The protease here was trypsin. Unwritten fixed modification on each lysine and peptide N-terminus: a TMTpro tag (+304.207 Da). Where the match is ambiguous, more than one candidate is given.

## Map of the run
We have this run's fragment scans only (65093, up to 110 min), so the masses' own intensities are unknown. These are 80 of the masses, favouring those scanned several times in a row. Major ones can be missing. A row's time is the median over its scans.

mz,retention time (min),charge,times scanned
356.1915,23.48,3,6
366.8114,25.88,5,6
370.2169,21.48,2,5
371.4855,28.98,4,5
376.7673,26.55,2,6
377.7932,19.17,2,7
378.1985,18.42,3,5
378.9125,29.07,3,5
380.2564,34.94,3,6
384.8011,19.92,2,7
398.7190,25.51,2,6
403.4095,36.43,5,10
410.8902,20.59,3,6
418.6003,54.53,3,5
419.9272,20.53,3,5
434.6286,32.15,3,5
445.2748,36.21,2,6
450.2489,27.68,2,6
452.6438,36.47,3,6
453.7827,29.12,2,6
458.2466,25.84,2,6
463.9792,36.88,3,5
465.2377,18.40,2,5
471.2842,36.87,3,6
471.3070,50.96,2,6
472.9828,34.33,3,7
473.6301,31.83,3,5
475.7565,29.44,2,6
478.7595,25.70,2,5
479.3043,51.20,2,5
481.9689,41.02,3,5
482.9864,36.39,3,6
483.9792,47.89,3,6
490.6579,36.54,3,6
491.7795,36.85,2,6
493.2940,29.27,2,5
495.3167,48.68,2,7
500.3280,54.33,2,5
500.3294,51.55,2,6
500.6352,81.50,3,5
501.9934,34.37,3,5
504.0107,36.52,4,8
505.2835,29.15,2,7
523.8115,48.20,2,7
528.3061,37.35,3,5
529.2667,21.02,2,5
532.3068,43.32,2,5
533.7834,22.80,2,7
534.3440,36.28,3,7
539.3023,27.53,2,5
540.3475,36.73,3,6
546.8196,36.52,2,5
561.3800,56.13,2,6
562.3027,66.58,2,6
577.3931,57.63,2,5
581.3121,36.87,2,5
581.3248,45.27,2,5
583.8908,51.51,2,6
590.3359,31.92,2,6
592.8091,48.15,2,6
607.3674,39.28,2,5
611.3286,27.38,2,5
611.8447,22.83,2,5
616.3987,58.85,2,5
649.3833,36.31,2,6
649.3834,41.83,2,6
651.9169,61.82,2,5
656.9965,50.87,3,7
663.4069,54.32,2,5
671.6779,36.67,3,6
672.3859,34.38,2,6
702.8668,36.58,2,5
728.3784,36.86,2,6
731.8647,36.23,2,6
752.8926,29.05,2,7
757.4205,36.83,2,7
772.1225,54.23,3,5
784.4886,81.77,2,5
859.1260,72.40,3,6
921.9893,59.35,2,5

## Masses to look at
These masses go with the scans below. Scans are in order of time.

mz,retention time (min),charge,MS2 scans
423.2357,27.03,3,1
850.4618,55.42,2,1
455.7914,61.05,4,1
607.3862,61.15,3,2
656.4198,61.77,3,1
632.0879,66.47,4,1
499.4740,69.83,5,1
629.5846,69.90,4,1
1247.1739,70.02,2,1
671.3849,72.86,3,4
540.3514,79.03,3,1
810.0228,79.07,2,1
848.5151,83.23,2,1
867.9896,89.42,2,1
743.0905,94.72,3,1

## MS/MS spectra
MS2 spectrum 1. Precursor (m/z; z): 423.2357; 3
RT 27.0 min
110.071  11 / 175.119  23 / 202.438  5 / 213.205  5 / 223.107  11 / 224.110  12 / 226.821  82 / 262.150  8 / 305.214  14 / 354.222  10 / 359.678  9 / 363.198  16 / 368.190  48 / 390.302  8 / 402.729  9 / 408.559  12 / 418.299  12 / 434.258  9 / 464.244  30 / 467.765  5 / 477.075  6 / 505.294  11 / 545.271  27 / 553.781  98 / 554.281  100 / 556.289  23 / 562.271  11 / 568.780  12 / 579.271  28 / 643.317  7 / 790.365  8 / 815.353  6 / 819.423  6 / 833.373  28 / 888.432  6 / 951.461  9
Possible peptides:
* IDRDTTSR (confidence 0.99)
Ions assigned:
m/z 175.119: y1
m/z 224.110: y4-NH3 2+
m/z 262.150: y2
m/z 305.214: cleaved tag
m/z 359.678: y6-NH3 2+
m/z 363.198: y3
m/z 368.190: y6 2+
m/z 390.302: a1
m/z 402.729: b4 2+
m/z 418.299: b1
m/z 464.244: y4
m/z 579.271: y5
m/z 833.373: y7-NH3

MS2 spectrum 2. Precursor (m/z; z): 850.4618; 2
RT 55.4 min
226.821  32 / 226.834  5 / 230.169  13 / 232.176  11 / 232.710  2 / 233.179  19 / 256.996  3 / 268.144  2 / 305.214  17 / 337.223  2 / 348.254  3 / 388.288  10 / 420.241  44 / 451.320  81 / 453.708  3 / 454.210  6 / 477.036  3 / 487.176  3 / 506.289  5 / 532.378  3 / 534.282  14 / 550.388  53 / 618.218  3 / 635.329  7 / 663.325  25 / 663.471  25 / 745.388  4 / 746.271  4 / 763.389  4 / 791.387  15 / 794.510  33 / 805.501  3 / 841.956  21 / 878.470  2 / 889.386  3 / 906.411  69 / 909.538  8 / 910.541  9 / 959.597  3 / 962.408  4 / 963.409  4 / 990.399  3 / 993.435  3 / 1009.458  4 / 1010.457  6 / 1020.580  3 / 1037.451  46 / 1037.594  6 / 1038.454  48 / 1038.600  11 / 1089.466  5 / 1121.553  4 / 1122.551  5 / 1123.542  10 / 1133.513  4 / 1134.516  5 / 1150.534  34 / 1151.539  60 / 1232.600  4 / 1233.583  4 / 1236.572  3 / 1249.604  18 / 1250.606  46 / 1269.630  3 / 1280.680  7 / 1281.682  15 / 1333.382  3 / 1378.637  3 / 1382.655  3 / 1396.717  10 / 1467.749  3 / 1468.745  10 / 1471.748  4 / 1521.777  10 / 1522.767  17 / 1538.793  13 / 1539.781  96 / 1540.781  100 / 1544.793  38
Possible peptides:
* DNEQDMIVK (confidence 0.99)
Ions assigned:
m/z 305.214: cleaved tag
m/z 420.241: b1
m/z 451.320: y1
m/z 487.176: internal NEQD
m/z 506.289: a2
m/z 532.378: y2-H2O
m/z 534.282: b2
m/z 550.388: y2
m/z 635.329: a3
m/z 663.325: b3
m/z 663.471: y3
m/z 763.389: a4
m/z 791.387: b4
m/z 794.510: y4
m/z 841.956: parent-NH3 2+
m/z 889.386: b5-NH3
m/z 906.411: b5
m/z 909.538: y5
m/z 1009.458: a6
m/z 1037.451: b6
m/z 1037.594: y6
m/z 1038.454: b6 13C
m/z 1133.513: b7-NH3
m/z 1134.516: b7-NH3 13C
m/z 1150.534: b7
m/z 1249.604: b8
m/z 1280.680: y8

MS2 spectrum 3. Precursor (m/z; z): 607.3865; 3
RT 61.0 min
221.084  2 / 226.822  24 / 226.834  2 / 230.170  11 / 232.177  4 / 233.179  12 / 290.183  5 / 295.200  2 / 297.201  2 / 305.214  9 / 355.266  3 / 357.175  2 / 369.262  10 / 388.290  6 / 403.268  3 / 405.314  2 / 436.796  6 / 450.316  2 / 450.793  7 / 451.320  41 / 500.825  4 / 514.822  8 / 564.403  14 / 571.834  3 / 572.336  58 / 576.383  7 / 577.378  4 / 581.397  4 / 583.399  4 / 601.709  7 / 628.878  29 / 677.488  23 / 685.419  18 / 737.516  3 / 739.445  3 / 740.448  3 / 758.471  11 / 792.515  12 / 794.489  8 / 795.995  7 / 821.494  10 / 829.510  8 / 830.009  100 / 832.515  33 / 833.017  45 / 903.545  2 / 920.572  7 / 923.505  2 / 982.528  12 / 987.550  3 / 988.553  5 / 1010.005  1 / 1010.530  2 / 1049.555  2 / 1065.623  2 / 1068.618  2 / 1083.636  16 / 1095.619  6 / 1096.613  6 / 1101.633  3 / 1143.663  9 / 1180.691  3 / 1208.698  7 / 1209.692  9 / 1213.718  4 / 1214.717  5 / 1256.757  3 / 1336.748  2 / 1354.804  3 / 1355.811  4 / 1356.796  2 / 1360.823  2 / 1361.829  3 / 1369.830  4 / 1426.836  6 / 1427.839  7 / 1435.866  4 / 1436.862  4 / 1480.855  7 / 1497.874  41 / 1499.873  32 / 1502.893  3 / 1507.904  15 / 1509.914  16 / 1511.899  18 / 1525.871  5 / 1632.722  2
Possible peptides:
* KYQDLIK (confidence 0.99)
Ions assigned:
m/z 305.214: cleaved tag
m/z 357.175: internal QDL
m/z 369.262: b1 2+
m/z 450.793: b2 2+
m/z 451.320: y1
m/z 514.822: b3 2+
m/z 564.403: y2
m/z 572.336: b4 2+
m/z 601.709: parent-NH3 3+
m/z 628.878: b5 2+
m/z 677.488: y3
m/z 685.419: b6 2+
m/z 737.516: b1
m/z 792.515: y4
m/z 903.545: y5-NH3
m/z 920.572: y5
m/z 1065.623: y6-H2O
m/z 1083.636: y6
m/z 1143.663: b4
m/z 1256.757: b5
m/z 1369.830: b6

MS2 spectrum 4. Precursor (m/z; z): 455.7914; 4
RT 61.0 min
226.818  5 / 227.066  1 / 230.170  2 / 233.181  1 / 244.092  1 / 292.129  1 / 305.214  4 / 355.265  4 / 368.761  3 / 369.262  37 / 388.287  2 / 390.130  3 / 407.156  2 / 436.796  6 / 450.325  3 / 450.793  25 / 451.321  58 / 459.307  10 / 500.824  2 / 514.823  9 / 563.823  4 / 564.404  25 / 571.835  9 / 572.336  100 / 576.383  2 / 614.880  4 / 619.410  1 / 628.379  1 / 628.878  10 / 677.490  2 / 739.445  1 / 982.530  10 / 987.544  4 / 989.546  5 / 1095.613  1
The same neutral mass as scan 3, in a different charge state and at about the same time. Shared peaks include that scan's b1 2+, b2 2+, b3 2+, b4 2+, b5 2+, y1, y2 and y3.
Possible peptides:
* KYQDLIK (confidence 0.99)
Ions assigned:
m/z 244.092: internal QD
m/z 292.129: internal YQ
m/z 305.214: cleaved tag
m/z 369.262: b1 2+
m/z 407.156: internal YQD
m/z 450.793: b2 2+
m/z 451.321: y1
m/z 514.823: b3 2+
m/z 563.823: b4-NH3 2+
m/z 564.404: y2
m/z 572.336: b4 2+
m/z 628.878: b5 2+
m/z 677.490: y3

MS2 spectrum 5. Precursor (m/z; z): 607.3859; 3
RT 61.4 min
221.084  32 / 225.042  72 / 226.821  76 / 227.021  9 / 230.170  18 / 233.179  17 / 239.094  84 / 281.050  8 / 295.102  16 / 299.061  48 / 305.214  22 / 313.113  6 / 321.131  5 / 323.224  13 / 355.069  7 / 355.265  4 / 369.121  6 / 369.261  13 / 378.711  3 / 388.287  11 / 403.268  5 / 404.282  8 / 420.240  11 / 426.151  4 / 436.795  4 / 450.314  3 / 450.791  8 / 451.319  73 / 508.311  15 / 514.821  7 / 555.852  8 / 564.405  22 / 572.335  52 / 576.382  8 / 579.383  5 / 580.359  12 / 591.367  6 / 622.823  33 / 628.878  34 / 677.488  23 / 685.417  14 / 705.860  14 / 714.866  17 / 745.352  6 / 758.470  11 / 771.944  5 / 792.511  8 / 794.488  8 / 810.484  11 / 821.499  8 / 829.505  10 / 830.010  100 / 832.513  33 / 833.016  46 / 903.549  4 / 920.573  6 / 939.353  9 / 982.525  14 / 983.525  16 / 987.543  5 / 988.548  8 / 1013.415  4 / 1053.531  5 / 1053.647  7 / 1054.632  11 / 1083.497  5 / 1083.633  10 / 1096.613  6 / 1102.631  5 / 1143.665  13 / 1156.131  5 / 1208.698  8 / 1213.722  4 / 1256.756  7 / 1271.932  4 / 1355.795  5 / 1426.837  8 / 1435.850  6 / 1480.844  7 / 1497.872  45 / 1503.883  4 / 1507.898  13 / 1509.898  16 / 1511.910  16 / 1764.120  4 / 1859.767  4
Same neutral mass as scan 4, in a different charge state and at about the same time. The peaks in common include that scan's b1 2+, b2 2+, b3 2+, b4 2+, b5 2+, y1, y2 and y3.
Possible peptides:
* KYQDLIK (confidence 0.99)
Ions assigned:
m/z 305.214: cleaved tag
m/z 369.261: b1 2+
m/z 450.791: b2 2+
m/z 451.319: y1
m/z 514.821: b3 2+
m/z 564.405: y2
m/z 572.335: b4 2+
m/z 628.878: b5 2+
m/z 677.488: y3
m/z 685.417: b6 2+
m/z 792.511: y4
m/z 903.549: y5-NH3
m/z 920.573: y5
m/z 1083.633: y6
m/z 1143.665: b4
m/z 1256.756: b5

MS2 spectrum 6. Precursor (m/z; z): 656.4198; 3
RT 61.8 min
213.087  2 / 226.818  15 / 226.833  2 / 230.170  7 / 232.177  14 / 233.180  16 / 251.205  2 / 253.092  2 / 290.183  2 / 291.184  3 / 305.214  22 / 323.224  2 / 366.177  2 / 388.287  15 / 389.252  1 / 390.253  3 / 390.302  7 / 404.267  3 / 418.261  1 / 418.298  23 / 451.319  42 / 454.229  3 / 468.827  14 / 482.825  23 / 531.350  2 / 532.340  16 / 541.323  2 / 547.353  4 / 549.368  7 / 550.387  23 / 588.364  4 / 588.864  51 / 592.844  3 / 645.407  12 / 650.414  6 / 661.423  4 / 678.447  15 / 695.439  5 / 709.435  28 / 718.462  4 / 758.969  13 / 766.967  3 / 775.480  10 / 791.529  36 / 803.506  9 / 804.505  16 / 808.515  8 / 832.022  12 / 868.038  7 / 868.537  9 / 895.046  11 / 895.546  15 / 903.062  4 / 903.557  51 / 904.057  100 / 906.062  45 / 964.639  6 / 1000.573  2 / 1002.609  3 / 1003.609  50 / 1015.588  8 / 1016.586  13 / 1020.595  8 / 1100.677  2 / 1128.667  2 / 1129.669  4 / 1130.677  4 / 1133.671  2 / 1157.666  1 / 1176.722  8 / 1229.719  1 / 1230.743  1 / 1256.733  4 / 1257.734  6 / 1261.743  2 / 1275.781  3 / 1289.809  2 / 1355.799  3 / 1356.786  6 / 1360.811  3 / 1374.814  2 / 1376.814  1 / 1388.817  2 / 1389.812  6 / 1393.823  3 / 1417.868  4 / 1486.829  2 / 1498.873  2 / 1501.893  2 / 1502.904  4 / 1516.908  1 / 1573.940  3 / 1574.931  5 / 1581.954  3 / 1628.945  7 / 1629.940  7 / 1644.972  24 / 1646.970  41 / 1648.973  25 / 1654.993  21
Possible peptides:
* LNKPDLQVK (confidence 0.99)
Ions assigned:
m/z 305.214: cleaved tag
m/z 390.302: a1
m/z 418.298: b1
m/z 451.319: y1
m/z 454.229: internal PDLQ
m/z 482.825: b3 2+
m/z 531.350: b4 2+
m/z 532.340: b2
m/z 550.387: y2
m/z 588.864: b5 2+
m/z 645.407: b6 2+
m/z 650.414: parent-H2O 3+
m/z 661.423: y3-NH3
m/z 678.447: y3
m/z 709.435: b7 2+
m/z 718.462: y7 2+
m/z 758.969: b8 2+
m/z 766.967: y8-NH3 2+
m/z 775.480: y8 2+
m/z 791.529: y4
m/z 964.639: b3
m/z 1003.609: y6
m/z 1176.722: b5
m/z 1289.809: b6
m/z 1417.868: b7

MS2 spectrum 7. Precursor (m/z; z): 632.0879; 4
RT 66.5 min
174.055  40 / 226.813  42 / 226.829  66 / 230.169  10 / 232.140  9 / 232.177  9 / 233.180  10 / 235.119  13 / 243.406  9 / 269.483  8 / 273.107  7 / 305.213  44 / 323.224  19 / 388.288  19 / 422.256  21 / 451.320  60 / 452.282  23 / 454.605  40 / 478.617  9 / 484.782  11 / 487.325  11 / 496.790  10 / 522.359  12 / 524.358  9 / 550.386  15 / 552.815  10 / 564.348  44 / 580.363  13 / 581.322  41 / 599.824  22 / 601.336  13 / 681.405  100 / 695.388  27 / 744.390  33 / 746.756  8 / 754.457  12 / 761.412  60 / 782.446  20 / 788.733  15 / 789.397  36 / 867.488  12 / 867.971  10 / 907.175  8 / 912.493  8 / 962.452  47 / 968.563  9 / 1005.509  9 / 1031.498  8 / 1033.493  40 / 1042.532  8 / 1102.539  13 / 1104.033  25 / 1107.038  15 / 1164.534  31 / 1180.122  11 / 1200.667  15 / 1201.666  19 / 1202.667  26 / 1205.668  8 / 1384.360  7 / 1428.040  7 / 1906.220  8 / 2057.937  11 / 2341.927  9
Possible peptides:
* FEYW[Dioxidation]AMPHKDEK (confidence 0.90)
Ions assigned:
m/z 235.119: internal PH
m/z 305.213: cleaved tag
m/z 422.256: y5 3+
m/z 451.320: y1
m/z 452.282: b1
m/z 454.605: y6 3+
m/z 564.348: y4 2+
m/z 580.363: y2
m/z 581.322: b2
m/z 681.405: y6 2+
m/z 695.388: y3
m/z 744.390: b3
m/z 782.446: y8 2+
m/z 962.452: b4
m/z 1033.493: b5
m/z 1164.534: b6

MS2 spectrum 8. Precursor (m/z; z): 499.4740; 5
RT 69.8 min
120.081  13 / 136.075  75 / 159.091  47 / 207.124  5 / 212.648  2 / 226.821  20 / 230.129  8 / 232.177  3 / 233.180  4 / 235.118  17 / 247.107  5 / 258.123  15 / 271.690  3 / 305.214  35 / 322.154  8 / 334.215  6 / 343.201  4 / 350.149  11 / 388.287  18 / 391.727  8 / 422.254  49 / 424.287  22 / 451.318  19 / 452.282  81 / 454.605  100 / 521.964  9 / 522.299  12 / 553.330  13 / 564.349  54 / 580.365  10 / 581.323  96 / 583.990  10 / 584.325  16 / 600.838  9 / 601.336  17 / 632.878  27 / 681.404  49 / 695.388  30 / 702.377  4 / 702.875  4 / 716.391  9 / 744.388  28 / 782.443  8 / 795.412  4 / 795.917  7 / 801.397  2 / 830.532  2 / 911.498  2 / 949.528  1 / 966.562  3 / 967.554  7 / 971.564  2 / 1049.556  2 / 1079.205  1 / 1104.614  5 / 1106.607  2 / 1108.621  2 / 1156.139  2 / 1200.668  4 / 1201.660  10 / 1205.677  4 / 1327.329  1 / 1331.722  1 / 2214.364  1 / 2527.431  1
Compared with scan 7, this peptide measures about 31.99 Da lighter. Recurring here: scan 7's y1, y2, y3, y4 2+, y5 3+, y6 2+, y6 3+ and y8 2+.
Possible peptides:
* FEYWAMPHKDEK (confidence 0.99)
Ions assigned:
m/z 120.081: immonium F
m/z 136.075: immonium Y
m/z 159.091: immonium W
m/z 207.124: internal PH-CO
m/z 230.129: internal WA-CO
m/z 235.118: internal PH
m/z 258.123: internal WA
m/z 305.214: cleaved tag
m/z 322.154: internal YW-CO
m/z 350.149: internal YW
m/z 422.254: y5 3+
m/z 424.287: a1
m/z 451.318: y1
m/z 452.282: b1
m/z 454.605: y6 3+
m/z 521.964: y8 3+
m/z 522.299: y8 3+ 13C
m/z 553.330: a2
m/z 564.349: y4 2+
m/z 580.365: y2
m/z 581.323: b2
m/z 583.990: y9 3+
m/z 584.325: y9 3+ 13C
m/z 632.878: y5 2+
m/z 681.404: y6 2+
m/z 695.388: y3
m/z 716.391: a3
m/z 744.388: b3
m/z 782.443: y8 2+

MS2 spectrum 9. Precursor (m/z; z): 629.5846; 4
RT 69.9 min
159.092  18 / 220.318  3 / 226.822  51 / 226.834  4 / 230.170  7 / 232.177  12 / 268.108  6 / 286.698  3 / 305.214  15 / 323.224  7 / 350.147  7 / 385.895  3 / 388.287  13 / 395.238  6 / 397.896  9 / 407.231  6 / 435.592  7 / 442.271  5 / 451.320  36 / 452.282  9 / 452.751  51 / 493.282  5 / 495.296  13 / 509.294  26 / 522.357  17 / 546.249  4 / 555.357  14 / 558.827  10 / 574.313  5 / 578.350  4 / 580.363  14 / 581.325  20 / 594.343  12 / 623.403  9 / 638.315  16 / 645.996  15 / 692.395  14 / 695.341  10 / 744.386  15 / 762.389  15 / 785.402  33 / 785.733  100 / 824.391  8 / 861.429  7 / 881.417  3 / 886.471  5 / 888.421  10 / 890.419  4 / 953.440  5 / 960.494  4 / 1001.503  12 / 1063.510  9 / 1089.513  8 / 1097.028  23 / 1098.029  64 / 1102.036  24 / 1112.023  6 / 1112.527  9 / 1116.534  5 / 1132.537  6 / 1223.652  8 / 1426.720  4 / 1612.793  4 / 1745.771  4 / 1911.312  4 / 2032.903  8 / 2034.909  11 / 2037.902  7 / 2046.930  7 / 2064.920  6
Relative to scan 8, this peptide measures about 21.98 Da heavier. The peaks in common include that scan's b1, b2, b3, y1 and y2. Shifted by that mass, divided by the ion's charge: that scan's y6 2+ to 692.395.
Possible peptides:
* FEYWAMPHKDEK, carrying a sodium ion in place of a proton (+21.982 Da) at an undetermined site (confidence 0.90)
Ions assigned:
m/z 159.092: immonium W
m/z 305.214: cleaved tag
m/z 451.320: y1
m/z 452.282: b1
m/z 580.363: y2
m/z 581.325: b2
m/z 645.996: b10 3+
m/z 692.395: y6 2+
m/z 744.386: b3
m/z 886.471: y9 2+
m/z 1001.503: b5
m/z 1132.537: b6

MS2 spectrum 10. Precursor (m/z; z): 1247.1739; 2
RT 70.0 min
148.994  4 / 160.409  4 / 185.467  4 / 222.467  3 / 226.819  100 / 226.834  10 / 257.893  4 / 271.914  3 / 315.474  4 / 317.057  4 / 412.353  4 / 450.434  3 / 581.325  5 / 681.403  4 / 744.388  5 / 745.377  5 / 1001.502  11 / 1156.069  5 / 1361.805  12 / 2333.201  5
The same neutral mass as scan 8, in a different charge state and at about the same time. The peaks in common include scan 8's b2, b3 and y6 2+.
Possible peptides:
* FEYWAMPHKDEK (confidence 0.90)
Ions assigned:
m/z 581.325: b2
m/z 681.403: y6 2+
m/z 744.388: b3
m/z 1001.502: b5
m/z 1361.805: y6

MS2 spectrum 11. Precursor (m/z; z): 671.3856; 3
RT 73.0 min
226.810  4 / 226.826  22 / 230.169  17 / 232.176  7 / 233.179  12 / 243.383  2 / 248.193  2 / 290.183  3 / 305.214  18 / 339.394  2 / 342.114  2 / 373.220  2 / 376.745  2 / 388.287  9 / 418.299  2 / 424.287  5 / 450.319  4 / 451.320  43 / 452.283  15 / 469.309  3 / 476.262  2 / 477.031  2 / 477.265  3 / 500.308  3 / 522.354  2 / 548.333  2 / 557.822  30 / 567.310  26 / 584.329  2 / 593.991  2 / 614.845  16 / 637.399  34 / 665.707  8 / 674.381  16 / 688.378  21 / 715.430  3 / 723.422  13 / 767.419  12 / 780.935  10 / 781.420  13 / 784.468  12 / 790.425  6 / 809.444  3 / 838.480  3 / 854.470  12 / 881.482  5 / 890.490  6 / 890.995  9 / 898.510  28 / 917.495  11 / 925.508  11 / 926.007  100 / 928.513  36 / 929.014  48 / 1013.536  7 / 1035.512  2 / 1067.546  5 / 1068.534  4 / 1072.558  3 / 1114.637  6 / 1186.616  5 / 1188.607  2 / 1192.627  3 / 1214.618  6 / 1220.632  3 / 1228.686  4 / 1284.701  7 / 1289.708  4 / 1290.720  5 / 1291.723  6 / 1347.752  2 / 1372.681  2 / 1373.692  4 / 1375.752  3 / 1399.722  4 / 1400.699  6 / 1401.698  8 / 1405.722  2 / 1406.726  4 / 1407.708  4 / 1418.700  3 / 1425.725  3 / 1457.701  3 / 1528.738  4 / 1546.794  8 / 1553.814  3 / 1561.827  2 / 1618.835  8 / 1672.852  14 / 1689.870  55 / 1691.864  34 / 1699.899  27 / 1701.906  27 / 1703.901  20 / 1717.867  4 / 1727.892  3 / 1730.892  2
Possible peptides:
* FDKDNFWK (confidence 0.99)
Ions assigned:
m/z 305.214: cleaved tag
m/z 424.287: a1
m/z 451.320: y1
m/z 452.283: b1
m/z 500.308: b3 2+
m/z 557.822: b4 2+
m/z 567.310: b2
m/z 614.845: b5 2+
m/z 637.399: y2
m/z 665.707: parent-NH3 3+
m/z 688.378: b6 2+
m/z 723.422: y6 2+
m/z 780.935: y7 2+
m/z 781.420: b7 2+
m/z 784.468: y3
m/z 809.444: internal KDNF
m/z 881.482: y4-NH3
m/z 898.510: y4
m/z 1013.536: y5
m/z 1114.637: b4
m/z 1228.686: b5
m/z 1347.752: a6
m/z 1375.752: b6
m/z 1561.827: b7

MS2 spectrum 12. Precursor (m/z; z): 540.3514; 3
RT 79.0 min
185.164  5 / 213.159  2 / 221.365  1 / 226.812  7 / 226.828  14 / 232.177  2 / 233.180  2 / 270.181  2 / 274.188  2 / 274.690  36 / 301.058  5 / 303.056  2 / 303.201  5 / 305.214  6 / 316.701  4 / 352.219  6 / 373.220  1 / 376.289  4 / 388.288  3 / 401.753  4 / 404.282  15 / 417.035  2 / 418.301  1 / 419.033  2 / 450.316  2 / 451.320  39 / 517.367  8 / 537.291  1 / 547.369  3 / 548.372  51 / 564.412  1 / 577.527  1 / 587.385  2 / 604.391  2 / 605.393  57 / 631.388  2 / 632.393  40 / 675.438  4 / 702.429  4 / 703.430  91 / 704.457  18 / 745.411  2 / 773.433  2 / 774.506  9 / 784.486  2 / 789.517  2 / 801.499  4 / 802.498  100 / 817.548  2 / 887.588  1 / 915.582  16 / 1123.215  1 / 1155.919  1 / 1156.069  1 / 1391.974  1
Possible peptides:
* VIDAVIVGPK (confidence 0.99)
Ions assigned:
m/z 185.164: internal VI-CO
m/z 213.159: internal VI
m/z 270.181: internal IVG
m/z 274.690: y2 2+
m/z 303.201: y3 2+
m/z 305.214: cleaved tag
m/z 376.289: a1
m/z 404.282: b1
m/z 451.320: y1
m/z 517.367: b2
m/z 548.372: y2
m/z 587.385: y3-H2O
m/z 605.393: y3
m/z 632.393: b3
m/z 675.438: a4
m/z 703.430: b4
m/z 704.457: y4
m/z 774.506: a5
m/z 784.486: b5-H2O
m/z 802.498: b5
m/z 817.548: y5
m/z 887.588: a6
m/z 915.582: b6

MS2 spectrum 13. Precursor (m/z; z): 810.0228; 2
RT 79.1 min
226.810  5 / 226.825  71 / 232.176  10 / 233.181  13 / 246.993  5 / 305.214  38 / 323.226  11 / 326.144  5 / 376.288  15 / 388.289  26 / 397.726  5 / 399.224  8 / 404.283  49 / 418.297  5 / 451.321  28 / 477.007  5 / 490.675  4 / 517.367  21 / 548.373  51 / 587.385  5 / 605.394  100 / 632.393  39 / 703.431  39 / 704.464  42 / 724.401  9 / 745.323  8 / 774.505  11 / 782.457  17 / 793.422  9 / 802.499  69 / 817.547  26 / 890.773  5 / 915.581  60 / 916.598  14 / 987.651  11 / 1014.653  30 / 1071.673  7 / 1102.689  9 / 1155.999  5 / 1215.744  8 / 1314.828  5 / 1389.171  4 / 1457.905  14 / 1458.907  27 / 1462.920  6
Same neutral mass as scan 12, in a different charge state and at about the same time. The peaks in common include scan 12's b4, b5, b6, y1, y2, y3, y4 and y5.
Possible peptides:
* VIDAVIVGPK (confidence 0.99)
Ions assigned:
m/z 305.214: cleaved tag
m/z 376.288: a1
m/z 399.224: internal IDAV
m/z 404.283: b1
m/z 451.321: y1
m/z 517.367: b2
m/z 548.373: y2
m/z 587.385: y3-H2O
m/z 605.394: y3
m/z 632.393: b3
m/z 703.431: b4
m/z 704.464: y4
m/z 774.505: a5
m/z 802.499: b5
m/z 817.547: y5
m/z 915.581: b6
m/z 987.651: y7
m/z 1014.653: b7
m/z 1071.673: b8
m/z 1102.689: y8

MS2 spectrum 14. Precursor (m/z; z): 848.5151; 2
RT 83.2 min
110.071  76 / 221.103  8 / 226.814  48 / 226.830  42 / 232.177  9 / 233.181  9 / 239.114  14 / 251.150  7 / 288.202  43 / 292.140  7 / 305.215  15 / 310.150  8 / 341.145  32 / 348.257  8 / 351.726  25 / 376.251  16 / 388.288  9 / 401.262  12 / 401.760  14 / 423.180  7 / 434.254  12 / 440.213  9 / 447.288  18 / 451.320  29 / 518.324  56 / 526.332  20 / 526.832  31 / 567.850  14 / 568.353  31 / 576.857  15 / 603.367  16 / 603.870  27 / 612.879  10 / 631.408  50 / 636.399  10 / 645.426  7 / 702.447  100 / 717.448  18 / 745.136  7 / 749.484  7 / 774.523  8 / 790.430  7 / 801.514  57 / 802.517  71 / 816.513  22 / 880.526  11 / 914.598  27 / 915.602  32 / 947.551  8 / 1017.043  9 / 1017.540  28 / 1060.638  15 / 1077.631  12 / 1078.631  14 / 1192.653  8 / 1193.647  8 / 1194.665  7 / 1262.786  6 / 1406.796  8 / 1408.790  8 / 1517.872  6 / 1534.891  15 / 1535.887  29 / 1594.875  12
Possible peptides:
* ELGIVMLANK (confidence 0.90)
Ions assigned:
m/z 305.215: cleaved tag
m/z 434.254: b1
m/z 451.320: y1
m/z 636.399: y3
m/z 717.448: b4
m/z 749.484: y4
m/z 816.513: b5
m/z 880.526: y5
m/z 947.551: b6
m/z 1060.638: b7
m/z 1262.786: y9
Likely co-fragmented peptide: AAAIAVIHTAMPAGDVWTIDQNKDLR, charge 4, m/z 847.22; its peaks: y2 288.202, b2 447.288, b3 518.324, b4 631.408, b5 702.447, b6 801.514, b7 914.598, y6 1077.631, y7 1192.653, y9 1406.796

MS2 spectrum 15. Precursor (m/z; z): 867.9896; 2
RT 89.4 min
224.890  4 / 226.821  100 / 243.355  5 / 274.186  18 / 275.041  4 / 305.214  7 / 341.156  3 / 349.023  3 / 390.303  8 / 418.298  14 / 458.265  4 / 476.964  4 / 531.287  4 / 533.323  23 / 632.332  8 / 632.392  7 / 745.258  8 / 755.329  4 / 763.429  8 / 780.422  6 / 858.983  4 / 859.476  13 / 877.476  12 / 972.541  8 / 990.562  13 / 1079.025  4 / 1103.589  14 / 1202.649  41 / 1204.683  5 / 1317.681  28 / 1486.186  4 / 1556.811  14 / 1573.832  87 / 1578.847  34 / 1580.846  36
Possible peptides:
* IDVMNLLTQEVR (confidence 0.99)
Ions assigned:
m/z 274.186: y2
m/z 305.214: cleaved tag
m/z 390.303: a1
m/z 418.298: b1
m/z 531.287: y4
m/z 533.323: b2
m/z 632.332: y5
m/z 632.392: b3
m/z 763.429: b4
m/z 858.983: parent-H2O 2+
m/z 859.476: parent-NH3 2+
m/z 877.476: b5
m/z 972.541: y8
m/z 990.562: b6
m/z 1103.589: y9
m/z 1202.649: y10
m/z 1204.683: b8
m/z 1317.681: y11

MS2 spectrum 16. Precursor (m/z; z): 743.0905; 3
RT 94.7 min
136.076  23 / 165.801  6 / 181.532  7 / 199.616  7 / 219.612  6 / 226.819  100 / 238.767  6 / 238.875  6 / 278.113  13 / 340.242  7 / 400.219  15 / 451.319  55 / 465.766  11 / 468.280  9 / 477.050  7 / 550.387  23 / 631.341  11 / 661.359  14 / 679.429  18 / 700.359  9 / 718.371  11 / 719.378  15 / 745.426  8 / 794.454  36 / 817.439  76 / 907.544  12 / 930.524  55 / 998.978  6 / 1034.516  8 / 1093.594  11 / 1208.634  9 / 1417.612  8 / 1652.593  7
Possible peptides:
* YYSVIYNLIDEVK (confidence 0.99)
Ions assigned:
m/z 136.076: immonium Y
m/z 278.113: internal YN
m/z 451.319: y1
m/z 468.280: b1
m/z 550.387: y2
m/z 631.341: b2
m/z 679.429: y3
m/z 700.359: b3-H2O
m/z 718.371: b3
m/z 794.454: y4
m/z 817.439: b4
m/z 907.544: y5
m/z 930.524: b5
m/z 1093.594: b6

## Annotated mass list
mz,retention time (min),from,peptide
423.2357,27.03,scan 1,IDRDTTSR
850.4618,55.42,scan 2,DNEQDMIVK
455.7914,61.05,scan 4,KYQDLIK
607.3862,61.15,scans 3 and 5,KYQDLIK
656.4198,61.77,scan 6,LNKPDLQVK
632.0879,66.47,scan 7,FEYW[Dioxidation]AMPHKDEK
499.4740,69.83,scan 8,FEYWAMPHKDEK
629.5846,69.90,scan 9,FEYWAMPHKDEK + a sodium ion in place of a proton (+21.982 Da) (site open)
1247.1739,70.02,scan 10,FEYWAMPHKDEK
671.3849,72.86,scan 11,FDKDNFWK
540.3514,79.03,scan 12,VIDAVIVGPK
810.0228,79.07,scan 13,VIDAVIVGPK
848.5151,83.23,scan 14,ELGIVMLANK
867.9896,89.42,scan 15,IDVMNLLTQEVR
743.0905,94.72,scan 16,YYSVIYNLIDEVK